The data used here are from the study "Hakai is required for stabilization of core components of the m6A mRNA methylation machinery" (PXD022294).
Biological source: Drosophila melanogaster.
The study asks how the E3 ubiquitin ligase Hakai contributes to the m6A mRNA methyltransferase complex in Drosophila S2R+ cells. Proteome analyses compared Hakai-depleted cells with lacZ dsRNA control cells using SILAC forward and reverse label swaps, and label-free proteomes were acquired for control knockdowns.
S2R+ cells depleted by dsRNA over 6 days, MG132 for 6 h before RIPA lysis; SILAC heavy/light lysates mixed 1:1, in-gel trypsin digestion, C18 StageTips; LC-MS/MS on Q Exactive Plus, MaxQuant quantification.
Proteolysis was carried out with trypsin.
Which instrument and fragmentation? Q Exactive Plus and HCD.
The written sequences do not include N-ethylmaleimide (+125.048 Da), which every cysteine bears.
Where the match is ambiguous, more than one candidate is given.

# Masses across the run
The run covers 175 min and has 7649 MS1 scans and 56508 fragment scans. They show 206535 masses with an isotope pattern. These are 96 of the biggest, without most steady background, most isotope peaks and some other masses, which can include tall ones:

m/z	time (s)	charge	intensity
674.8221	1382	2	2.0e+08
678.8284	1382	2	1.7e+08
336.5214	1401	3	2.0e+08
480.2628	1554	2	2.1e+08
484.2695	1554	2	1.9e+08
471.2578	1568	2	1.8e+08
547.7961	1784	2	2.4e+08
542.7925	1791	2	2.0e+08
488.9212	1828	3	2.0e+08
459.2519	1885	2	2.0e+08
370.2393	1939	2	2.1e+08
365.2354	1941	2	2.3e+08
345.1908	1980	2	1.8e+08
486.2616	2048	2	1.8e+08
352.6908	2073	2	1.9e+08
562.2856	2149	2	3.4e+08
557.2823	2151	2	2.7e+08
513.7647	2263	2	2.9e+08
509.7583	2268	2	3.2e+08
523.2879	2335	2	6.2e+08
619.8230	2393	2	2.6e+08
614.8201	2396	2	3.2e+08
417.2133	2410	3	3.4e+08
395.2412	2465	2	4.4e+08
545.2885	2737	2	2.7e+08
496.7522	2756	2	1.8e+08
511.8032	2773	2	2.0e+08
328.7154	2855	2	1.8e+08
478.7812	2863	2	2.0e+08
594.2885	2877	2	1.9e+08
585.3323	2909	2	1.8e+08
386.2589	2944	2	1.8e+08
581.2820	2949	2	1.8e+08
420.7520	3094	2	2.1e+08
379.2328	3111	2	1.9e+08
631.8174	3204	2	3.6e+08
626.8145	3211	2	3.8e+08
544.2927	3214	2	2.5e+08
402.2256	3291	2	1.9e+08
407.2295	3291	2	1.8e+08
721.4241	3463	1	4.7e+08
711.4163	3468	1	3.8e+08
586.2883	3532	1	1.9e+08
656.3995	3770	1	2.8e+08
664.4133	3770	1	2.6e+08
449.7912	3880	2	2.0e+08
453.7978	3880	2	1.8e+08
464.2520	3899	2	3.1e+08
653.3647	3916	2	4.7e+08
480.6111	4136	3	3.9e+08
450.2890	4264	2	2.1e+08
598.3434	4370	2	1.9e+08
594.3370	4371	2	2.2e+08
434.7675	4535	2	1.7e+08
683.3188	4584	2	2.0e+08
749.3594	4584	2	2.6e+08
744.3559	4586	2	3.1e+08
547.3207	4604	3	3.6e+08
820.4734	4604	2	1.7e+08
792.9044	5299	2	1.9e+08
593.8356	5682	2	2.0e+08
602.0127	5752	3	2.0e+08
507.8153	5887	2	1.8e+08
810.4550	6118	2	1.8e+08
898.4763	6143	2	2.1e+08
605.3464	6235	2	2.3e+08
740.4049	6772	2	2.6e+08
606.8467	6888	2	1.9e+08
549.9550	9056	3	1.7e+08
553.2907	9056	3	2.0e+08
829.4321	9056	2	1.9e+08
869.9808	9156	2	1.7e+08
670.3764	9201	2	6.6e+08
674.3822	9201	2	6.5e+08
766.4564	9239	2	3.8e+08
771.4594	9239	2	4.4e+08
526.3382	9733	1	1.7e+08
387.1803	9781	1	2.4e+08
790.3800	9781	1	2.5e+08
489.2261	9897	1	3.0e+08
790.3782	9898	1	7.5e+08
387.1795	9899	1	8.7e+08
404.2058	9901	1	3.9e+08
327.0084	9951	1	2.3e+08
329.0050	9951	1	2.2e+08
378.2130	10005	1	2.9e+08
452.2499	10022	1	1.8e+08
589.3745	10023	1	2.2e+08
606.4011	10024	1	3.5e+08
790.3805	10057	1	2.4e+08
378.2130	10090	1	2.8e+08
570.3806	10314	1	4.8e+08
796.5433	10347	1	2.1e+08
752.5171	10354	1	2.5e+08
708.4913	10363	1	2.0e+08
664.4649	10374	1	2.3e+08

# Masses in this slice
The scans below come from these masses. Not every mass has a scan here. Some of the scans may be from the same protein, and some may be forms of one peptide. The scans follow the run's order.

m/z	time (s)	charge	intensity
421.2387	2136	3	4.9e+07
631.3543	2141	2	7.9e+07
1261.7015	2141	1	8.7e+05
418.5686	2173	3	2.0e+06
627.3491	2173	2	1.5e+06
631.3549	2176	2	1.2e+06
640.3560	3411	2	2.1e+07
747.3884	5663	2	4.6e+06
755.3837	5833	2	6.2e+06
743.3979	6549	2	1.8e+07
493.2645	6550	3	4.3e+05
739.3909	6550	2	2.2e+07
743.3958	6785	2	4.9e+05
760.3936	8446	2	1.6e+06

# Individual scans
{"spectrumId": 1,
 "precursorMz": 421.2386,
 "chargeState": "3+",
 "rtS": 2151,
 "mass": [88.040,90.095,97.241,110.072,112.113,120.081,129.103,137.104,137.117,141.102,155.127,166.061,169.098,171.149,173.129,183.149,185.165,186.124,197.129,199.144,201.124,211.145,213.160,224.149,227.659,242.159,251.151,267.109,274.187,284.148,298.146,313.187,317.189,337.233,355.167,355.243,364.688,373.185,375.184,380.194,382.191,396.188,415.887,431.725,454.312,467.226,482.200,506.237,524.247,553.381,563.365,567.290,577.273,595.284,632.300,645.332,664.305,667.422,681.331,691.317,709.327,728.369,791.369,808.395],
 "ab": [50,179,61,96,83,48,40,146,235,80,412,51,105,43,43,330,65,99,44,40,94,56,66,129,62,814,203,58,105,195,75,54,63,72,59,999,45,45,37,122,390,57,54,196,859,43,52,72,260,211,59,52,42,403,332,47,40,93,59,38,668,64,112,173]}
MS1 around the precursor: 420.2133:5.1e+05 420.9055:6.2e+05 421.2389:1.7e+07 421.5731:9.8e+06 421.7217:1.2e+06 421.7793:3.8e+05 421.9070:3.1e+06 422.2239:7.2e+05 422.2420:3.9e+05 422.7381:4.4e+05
Possible sequences:
* IHESGANVVLSK[+8.0142] - 99%
Ion assignments: {"y3": 355.243, "y4": 454.312, "y2": 242.159, "b7": 709.327, "y1": 155.127, "b6": 595.284, "b5": 524.247, "y1-H2O": 137.117, "y5": 553.381, "b2": 251.151, "b8": 808.395, "y2-H2O": 224.149, "b3": 380.194, "b8-NH3": 791.369, "immonium H": 110.072, "int LS": 201.124, "y6": 667.422, "b6 2+": 298.146, "y3-H2O": 337.233, "b5-H2O": 506.237, "int VL": 213.160, "int VL-CO": 185.165, "y4 2+": 227.659, "a7": 681.331, "b7 2+": 355.167, "int HE": 267.109, "b8-NH3 2+": 396.188, "int NVV": 313.187, "a6": 567.290, "int LS-CO": 173.129, "b4": 467.226, "int VV-CO": 171.149, "b6-H2O": 577.273, "int VV": 199.144, "b7-H2O": 691.317}

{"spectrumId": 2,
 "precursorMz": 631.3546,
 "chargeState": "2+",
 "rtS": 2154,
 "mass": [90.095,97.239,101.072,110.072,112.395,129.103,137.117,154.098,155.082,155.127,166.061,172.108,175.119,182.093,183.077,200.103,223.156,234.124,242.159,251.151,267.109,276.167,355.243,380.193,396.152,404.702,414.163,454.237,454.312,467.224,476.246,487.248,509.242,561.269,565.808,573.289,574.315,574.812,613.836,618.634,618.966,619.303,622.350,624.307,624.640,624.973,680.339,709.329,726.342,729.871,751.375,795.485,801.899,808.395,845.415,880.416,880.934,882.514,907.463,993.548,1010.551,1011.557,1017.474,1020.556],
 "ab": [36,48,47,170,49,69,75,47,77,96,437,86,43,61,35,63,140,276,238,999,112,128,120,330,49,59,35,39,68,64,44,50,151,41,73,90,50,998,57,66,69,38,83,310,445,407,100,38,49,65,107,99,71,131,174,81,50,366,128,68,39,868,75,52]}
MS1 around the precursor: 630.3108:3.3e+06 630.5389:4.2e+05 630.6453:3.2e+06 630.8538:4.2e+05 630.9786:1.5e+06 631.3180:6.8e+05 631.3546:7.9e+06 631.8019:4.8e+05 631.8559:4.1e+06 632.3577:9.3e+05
Same neutral mass as scan 1, at another charge and at about the same time. Shared peaks include that scan's b3, b4, b7, b8, y1, y2, y3 and y4.
Possible sequences:
* IHESGANVVLSK[+8.0142] - 99%
Ion assignments: {"b2": 251.151, "y11 2+": 574.812, "y10": 1011.557, "y9": 882.514, "b3": 380.193, "y2": 242.159, "immonium H": 110.072, "a2": 223.156, "b8": 808.395, "b9": 907.463, "y3": 355.243, "int HE": 267.109, "y8": 795.485, "y1": 155.127, "precursor-H2O 2+": 622.350, "y1-H2O": 137.117, "y11-H2O 2+": 565.808, "y10-H2O": 993.548, "y4": 454.312, "b4": 467.224, "b8 2+": 404.702, "b10": 1020.556, "b9 2+": 454.237, "b7": 709.329}

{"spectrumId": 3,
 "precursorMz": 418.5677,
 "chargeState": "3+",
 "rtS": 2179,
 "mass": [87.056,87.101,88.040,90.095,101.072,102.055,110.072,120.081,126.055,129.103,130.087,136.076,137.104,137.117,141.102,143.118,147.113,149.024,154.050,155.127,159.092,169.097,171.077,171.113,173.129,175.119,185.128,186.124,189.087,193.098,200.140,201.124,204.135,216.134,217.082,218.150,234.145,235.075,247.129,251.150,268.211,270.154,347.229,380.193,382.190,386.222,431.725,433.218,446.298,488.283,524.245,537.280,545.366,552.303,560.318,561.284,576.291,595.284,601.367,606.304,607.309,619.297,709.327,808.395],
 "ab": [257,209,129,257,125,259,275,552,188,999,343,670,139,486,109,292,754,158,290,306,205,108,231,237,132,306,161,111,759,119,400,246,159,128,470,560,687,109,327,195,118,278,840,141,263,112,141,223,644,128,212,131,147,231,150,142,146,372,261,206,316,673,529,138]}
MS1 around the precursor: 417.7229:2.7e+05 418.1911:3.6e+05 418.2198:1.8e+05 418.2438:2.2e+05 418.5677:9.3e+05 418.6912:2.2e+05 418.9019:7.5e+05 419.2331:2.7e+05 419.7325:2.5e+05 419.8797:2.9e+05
Against scan 1, the neutral mass is about 8.01 Da lighter. Shared peaks include scan 1's b2, b3, b5, b6, b7 and b8. Moved by the same mass: scan 1's y1 to 147.113, y2 to 234.145, y3 to 347.229, y4 to 446.298, y5 to 545.366.
Possible sequences:
* IHESGANVVLSK - 99%
Ion assignments: {"y1-H2O": 129.103, "y3": 347.229, "y1": 147.113, "y2": 234.145, "y4": 446.298, "b7": 709.327, "b6": 595.284, "y1-NH3": 130.087, "immonium H": 110.072, "immonium E": 102.055, "immonium N": 87.056, "b5": 524.245, "b2": 251.150, "y5": 545.366, "b3": 380.193, "b8": 808.395, "y2-H2O": 216.134}

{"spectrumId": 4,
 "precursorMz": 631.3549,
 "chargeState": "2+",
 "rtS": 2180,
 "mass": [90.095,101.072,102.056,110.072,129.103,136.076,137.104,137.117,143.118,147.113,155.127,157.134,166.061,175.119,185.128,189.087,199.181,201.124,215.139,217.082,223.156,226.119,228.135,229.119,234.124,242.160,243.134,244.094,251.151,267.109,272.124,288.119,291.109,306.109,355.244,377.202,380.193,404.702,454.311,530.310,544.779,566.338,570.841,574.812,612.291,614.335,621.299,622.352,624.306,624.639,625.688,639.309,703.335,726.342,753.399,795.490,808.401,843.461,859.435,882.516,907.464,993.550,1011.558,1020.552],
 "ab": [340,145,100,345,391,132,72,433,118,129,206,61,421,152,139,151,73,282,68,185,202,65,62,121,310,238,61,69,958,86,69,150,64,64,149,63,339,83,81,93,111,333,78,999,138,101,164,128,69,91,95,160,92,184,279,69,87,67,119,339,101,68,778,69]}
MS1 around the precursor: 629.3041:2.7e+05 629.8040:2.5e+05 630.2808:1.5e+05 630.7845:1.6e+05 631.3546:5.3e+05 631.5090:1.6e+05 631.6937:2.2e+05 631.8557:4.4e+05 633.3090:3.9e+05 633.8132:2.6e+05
The same precursor as scan 2 and at about the same time. Recurring here: scan 2's y1, y2, y3, y4, y8, y9, y10 and y11 2+.
Possible sequences:
* IHESGANVVLSK[+8.0142] - 99%
Ion assignments: {"y11 2+": 574.812, "b2": 251.151, "y10": 1011.558, "y1-H2O": 137.117, "immonium H": 110.072, "b3": 380.193, "y9": 882.516, "int LS": 201.124, "y2": 242.160, "y1": 155.127, "a2": 223.156, "int ES": 217.082, "int ES-CO": 189.087, "y3": 355.244, "precursor-H2O 2+": 622.352, "b9": 907.464, "immonium E": 102.056, "b8": 808.401, "int HE": 267.109, "b8 2+": 404.702, "y4": 454.311, "b10": 1020.552, "y8": 795.490, "y10-H2O": 993.550}

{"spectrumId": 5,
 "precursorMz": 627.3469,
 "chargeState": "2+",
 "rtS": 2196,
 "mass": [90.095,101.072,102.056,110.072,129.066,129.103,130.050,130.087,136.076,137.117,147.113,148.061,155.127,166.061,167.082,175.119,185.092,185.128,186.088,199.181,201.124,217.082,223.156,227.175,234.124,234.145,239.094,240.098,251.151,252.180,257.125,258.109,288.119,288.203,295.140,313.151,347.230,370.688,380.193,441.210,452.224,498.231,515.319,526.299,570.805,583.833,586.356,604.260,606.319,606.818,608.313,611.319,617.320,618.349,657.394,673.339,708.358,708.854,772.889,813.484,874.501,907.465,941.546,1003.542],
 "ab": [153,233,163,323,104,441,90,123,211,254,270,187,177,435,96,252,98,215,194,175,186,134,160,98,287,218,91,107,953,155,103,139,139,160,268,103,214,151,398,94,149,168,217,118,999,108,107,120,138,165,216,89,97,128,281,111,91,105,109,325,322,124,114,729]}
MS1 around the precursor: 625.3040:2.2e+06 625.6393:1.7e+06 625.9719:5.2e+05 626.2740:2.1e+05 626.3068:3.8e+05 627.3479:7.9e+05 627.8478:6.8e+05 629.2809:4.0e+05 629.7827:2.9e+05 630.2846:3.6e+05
Same neutral mass as scan 3, at another charge and at about the same time. The peaks in common include that scan's b2, b3, y1, y2 and y3.
Possible sequences:
* IHESGANVVLSK - 99%
Ion assignments: {"y11 2+": 570.805, "b2": 251.151, "y10": 1003.542, "y1-H2O": 129.103, "b3": 380.193, "immonium H": 110.072, "y9": 874.501, "y1": 147.113, "y2": 234.145, "y3": 347.230, "immonium E": 102.056, "a2": 223.156, "b9": 907.465, "y1-NH3": 130.087}

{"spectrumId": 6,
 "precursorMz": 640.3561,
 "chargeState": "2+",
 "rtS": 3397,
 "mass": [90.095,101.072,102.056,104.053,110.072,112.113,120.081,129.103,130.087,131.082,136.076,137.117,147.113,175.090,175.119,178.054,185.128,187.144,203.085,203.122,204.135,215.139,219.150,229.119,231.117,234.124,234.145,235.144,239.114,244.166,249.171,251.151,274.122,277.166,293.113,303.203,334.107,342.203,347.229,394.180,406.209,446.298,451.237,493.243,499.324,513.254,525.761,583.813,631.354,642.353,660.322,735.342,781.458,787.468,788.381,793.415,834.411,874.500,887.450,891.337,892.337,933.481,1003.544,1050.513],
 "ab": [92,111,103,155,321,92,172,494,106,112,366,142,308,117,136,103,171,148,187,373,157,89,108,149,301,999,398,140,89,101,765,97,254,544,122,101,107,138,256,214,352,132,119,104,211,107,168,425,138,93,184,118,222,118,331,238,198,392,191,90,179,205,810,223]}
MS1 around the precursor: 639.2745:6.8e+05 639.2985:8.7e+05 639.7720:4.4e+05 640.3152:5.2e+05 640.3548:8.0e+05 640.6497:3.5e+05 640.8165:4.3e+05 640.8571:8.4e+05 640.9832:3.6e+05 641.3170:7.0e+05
Relative to scan 3, the neutral mass is about 26.02 Da heavier. Recurring here: scan 3's y1, y2, y3 and y4. Shifted by that mass: scan 3's b2 to 277.166, b3 to 406.209, b7 to 735.342, b8 to 834.411.
Possible sequences:
* [+26.0157]-IHESGANVVLSK - 75%
Ion assignments: {"y10": 1003.544, "a2": 249.171, "b2": 277.166, "y1-H2O": 129.103, "y2": 234.145, "y9": 874.500, "b3": 406.209, "immonium H": 110.072, "y1": 147.113, "y3": 347.229, "b9": 933.481, "b8": 834.411, "precursor-H2O 2+": 631.354, "y4": 446.298, "b7": 735.342, "y8": 787.468, "y1-NH3": 130.087, "b4": 493.243, "immonium E": 102.056, "a1": 112.113}

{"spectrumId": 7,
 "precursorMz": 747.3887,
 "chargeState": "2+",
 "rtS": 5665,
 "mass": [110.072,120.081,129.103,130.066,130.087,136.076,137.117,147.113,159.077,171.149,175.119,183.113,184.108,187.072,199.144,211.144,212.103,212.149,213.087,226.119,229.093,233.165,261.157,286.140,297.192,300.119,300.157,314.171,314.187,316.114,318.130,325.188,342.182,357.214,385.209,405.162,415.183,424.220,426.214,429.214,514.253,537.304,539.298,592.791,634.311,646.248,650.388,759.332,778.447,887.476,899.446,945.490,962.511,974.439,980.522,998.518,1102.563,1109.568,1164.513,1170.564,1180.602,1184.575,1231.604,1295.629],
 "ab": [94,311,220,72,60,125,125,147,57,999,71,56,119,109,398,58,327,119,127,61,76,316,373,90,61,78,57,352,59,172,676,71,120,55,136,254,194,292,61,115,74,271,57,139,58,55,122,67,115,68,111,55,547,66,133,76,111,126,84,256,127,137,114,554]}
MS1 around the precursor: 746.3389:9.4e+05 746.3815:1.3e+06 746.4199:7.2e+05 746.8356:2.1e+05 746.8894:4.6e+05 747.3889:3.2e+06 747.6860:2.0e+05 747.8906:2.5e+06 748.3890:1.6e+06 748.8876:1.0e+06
Possible sequences:
* VVDAEW[+15.9949]QILYNK - 90%
Ion assignments: {"a2": 171.149, "y10": 1295.629, "b2": 199.144, "y2": 261.157, "b3": 314.171, "y3": 424.220, "y4": 537.304, "y1-H2O": 129.103, "int VDAE": 415.183, "int DAE": 316.114, "y1": 147.113, "b4": 385.209, "y7": 980.522, "y9": 1180.602, "y8": 1109.568, "immonium Y": 136.076, "y5": 650.388, "y6": 778.447, "int DA": 187.072, "int VDA": 286.140, "b5": 514.253, "y1-NH3": 130.087, "int DA-CO": 159.077, "a4": 357.214}

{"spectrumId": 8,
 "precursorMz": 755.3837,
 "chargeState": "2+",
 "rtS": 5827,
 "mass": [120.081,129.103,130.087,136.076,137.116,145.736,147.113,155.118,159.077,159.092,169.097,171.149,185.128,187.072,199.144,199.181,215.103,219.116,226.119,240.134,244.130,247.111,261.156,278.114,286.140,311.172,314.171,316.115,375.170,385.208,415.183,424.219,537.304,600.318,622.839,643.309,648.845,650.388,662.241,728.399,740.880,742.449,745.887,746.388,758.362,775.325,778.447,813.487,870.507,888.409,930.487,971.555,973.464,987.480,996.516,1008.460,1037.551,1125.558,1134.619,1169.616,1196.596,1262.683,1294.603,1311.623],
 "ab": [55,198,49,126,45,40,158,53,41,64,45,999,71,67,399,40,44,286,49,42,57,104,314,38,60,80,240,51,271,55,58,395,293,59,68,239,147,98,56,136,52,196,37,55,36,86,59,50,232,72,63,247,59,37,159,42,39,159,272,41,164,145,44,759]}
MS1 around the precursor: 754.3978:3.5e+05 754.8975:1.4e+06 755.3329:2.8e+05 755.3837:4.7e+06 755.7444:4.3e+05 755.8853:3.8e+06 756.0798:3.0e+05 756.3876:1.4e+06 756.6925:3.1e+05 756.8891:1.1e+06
Relative to scan 7, this peptide measures about 15.99 Da heavier. Recurring here: scan 7's b3, b4, y1, y2, y3, y4, y5 and y6. Moved by the same mass: that scan's y7 to 996.516, y8 to 1125.558, y9 to 1196.596, y10 to 1311.623.
Possible sequences:
* VVDAEW[+31.9898]QILYNK - 90%
Ion assignments: {"a2": 171.149, "y10": 1311.623, "b2": 199.144, "y3": 424.219, "y2": 261.156, "y4": 537.304, "b3": 314.171, "y1-H2O": 129.103, "y9": 1196.596, "y7": 996.516, "y8": 1125.558, "y1": 147.113, "immonium Y": 136.076, "y5": 650.388, "int DA": 187.072, "immonium W": 159.092, "int VDA": 286.140, "y6": 778.447, "b8": 973.464, "int VDAE": 415.183, "y2-NH3": 244.130, "b4": 385.208, "int DAE": 316.115, "y1-NH3": 130.087, "int VD": 215.103, "y10-NH3": 1294.603, "int DA-CO": 159.077, "int YN": 278.114}

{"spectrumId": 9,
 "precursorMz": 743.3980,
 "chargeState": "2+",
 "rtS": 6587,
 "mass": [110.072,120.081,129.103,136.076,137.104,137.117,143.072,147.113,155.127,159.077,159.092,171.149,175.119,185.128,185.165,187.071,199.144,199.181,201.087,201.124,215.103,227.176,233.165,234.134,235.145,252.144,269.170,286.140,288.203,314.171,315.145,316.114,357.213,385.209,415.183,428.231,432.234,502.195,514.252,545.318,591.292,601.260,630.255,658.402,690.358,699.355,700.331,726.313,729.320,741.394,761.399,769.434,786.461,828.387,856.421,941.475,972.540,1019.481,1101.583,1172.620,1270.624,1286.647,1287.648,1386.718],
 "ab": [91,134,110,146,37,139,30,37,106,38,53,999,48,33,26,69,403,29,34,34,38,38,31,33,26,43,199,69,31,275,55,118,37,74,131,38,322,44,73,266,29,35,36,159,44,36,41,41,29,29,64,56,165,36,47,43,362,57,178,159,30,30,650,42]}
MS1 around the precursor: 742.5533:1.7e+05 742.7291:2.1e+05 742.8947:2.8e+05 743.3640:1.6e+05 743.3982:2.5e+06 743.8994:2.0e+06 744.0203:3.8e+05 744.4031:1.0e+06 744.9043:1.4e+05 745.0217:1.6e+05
Relative to scan 7, the neutral mass is about 7.98 Da lighter. The peaks in common include that scan's b2, b3, b4 and b5. Shifted by that mass: that scan's y7 to 972.540, y8 to 1101.583, y9 to 1172.620, y10 to 1287.648.
Possible sequences:
* VVDAEWQILYNK[+8.0142] - 99%
Ion assignments: {"a2": 171.149, "y10": 1287.648, "b2": 199.144, "y7": 972.540, "y3": 432.234, "b3": 314.171, "y4": 545.318, "y2": 269.170, "y8": 1101.583, "y6": 786.461, "y9": 1172.620, "y5": 658.402, "immonium Y": 136.076, "y1-H2O": 137.117, "int VDAE": 415.183, "int DAE": 316.114, "y1": 155.127, "b4": 385.209, "b5": 514.252, "int VDA": 286.140, "int DA": 187.071, "y6-NH3": 769.434, "int WQ": 315.145, "immonium W": 159.092, "int DAEW": 502.195, "b8": 941.475, "y2-NH3": 252.144, "y11": 1386.718, "b6": 700.331, "int WQI": 428.231, "int DA-CO": 159.077, "int IL": 227.176, "int VD": 215.103, "a4": 357.213, "b7": 828.387, "int AE": 201.087, "y10-NH3": 1270.624, "int IL-CO": 199.181}

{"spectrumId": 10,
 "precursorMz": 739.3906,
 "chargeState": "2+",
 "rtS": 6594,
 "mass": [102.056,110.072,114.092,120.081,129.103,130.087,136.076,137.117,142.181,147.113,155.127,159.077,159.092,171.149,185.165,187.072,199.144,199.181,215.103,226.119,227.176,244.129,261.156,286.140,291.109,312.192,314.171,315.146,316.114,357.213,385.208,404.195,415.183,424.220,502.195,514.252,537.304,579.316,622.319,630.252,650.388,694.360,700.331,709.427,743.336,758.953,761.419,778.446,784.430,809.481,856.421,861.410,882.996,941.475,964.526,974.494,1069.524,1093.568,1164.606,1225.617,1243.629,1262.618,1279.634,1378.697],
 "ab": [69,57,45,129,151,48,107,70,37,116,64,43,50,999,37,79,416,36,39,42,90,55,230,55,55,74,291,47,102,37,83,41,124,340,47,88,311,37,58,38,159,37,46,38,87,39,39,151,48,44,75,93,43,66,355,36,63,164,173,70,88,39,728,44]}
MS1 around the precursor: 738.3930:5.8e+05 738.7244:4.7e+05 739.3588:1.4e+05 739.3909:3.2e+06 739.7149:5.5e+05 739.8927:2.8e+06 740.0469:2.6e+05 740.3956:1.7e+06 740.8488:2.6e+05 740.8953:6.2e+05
Compared with scan 9, the neutral mass is about 8.01 Da lighter. Shared peaks include scan 9's b2, b3, b4, b5, b6 and b8. Shifted by that mass: that scan's y1 to 147.113, y2 to 261.156, y3 to 424.220, y4 to 537.304, y5 to 650.388.
Possible sequences:
* VVDAEWQILYNK - 99%
Ion assignments: {"a2": 171.149, "y10": 1279.634, "b2": 199.144, "y7": 964.526, "y3": 424.220, "y4": 537.304, "b3": 314.171, "y2": 261.156, "y9": 1164.606, "y8": 1093.568, "y5": 650.388, "y6": 778.446, "y1-H2O": 129.103, "int VDAE": 415.183, "y1": 147.113, "immonium Y": 136.076, "int DAE": 316.114, "int IL": 227.176, "b5": 514.252, "b4": 385.208, "int DA": 187.072, "immonium E": 102.056, "b8": 941.475, "int VDA": 286.140, "y2-NH3": 244.129, "immonium W": 159.092, "y1-NH3": 130.087, "int WQ": 315.146, "int DAEW": 502.195, "b6": 700.331, "y11": 1378.697, "int DA-CO": 159.077, "y6-NH3": 761.419, "int VD": 215.103, "y10-NH3": 1262.618, "a4": 357.213, "int IL-CO": 199.181}

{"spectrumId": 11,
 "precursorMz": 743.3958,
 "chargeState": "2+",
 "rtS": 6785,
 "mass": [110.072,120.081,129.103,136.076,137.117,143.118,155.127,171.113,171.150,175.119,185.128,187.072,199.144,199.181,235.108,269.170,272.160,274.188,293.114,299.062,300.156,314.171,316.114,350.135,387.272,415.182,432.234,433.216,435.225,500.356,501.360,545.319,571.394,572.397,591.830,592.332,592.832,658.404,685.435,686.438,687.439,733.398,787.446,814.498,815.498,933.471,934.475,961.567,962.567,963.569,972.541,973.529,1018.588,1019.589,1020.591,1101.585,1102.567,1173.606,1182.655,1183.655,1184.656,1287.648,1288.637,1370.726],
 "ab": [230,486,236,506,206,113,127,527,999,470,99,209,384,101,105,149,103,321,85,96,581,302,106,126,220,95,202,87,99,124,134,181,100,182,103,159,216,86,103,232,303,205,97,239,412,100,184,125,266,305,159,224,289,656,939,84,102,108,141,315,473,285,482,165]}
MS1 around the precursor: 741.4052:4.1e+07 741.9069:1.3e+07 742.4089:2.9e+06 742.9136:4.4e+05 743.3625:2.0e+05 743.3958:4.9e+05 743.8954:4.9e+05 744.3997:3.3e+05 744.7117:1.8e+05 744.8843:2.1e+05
The same precursor as scan 9, but 3 min later. Recurring here: scan 9's y1, y2, y3, y4, y5, y7, y8 and y10.
Possible sequences:
* VVDAEWQILYNK[+8.0142] - 99%
Ion assignments: {"a2": 171.150, "immonium Y": 136.076, "b2": 199.144, "b3": 314.171, "y10": 1287.648, "y1-H2O": 137.117, "y3": 432.234, "y4": 545.319, "y7": 972.541, "y2": 269.170, "y1": 155.127, "int DAE": 316.114, "int VDAE": 415.182, "y5": 658.404, "y8": 1101.585}

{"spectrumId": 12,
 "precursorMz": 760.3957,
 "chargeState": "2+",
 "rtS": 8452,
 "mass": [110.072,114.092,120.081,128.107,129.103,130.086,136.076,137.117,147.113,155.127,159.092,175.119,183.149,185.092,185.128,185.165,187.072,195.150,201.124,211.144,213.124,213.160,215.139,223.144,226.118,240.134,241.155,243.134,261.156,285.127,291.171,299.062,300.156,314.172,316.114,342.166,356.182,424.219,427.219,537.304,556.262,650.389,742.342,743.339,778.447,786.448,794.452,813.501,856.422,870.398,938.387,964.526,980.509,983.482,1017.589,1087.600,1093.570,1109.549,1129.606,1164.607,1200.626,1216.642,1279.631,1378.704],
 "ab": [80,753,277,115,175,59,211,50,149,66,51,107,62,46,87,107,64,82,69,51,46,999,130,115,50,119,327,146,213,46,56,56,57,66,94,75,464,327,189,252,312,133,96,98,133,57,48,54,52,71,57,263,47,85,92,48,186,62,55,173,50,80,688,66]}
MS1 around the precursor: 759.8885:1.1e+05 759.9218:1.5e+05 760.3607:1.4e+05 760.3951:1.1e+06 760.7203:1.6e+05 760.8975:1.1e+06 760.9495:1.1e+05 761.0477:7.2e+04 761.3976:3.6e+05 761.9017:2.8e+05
Against scan 10, the neutral mass is about 42.01 Da heavier. Shared peaks include scan 10's y4, y5, y6, y7, y8, y9, y10 and y11. Moved by the same mass: scan 10's b2 to 241.155, b3 to 356.182, b4 to 427.219, b5 to 556.262, b6 to 742.342.
Possible sequences:
* [+42.0106]-VVDAEWQILYNK - 90%
Ion assignments: {"a2": 213.160, "a1": 114.092, "y10": 1279.631, "b3": 356.182, "y3": 424.219, "b2": 241.155, "b5": 556.262, "y7": 964.526, "y4": 537.304, "y2": 261.156, "immonium Y": 136.076, "b4": 427.219, "y8": 1093.570, "y1-H2O": 129.103, "y9": 1164.607, "y1": 147.113, "y6": 778.447, "y5": 650.389, "b2-H2O": 223.144, "b6": 742.342, "int DAE": 316.114, "b8": 983.482, "b7": 870.398, "y11": 1378.704, "int DA": 187.072, "y1-NH3": 130.086, "immonium W": 159.092}

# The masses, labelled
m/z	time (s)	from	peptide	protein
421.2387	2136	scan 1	IHESGANVVLSK[+8.0142]	CCT7
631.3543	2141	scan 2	IHESGANVVLSK[+8.0142]	CCT7
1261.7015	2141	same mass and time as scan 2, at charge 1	IHESGANVVLSK[+8.0142]	CCT7
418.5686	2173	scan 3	IHESGANVVLSK	CCT7
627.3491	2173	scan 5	IHESGANVVLSK	CCT7
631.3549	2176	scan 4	IHESGANVVLSK[+8.0142]	CCT7
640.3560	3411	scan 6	[+26.0157]-IHESGANVVLSK (uncertain)	CCT7, if the peptide is right
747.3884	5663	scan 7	VVDAEW[+15.9949]QILYNK	CCT7
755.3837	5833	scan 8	VVDAEW[+31.9898]QILYNK	CCT7
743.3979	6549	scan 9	VVDAEWQILYNK[+8.0142]	CCT7
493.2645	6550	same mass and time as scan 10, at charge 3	VVDAEWQILYNK	CCT7
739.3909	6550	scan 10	VVDAEWQILYNK	CCT7
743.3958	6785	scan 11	VVDAEWQILYNK[+8.0142]	CCT7
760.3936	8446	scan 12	[+42.0106]-VVDAEWQILYNK	CCT7

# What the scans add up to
- Scans 1, 2, 3, 4, 5, 7, 8, 9, 10, 11 and 12: 2 peptides of T-complex protein 1 subunit eta (CCT7, Q9VHL2). These scans cover residues 265-276 and 280-291 of its 544 residues. Scan 6 may belong here too.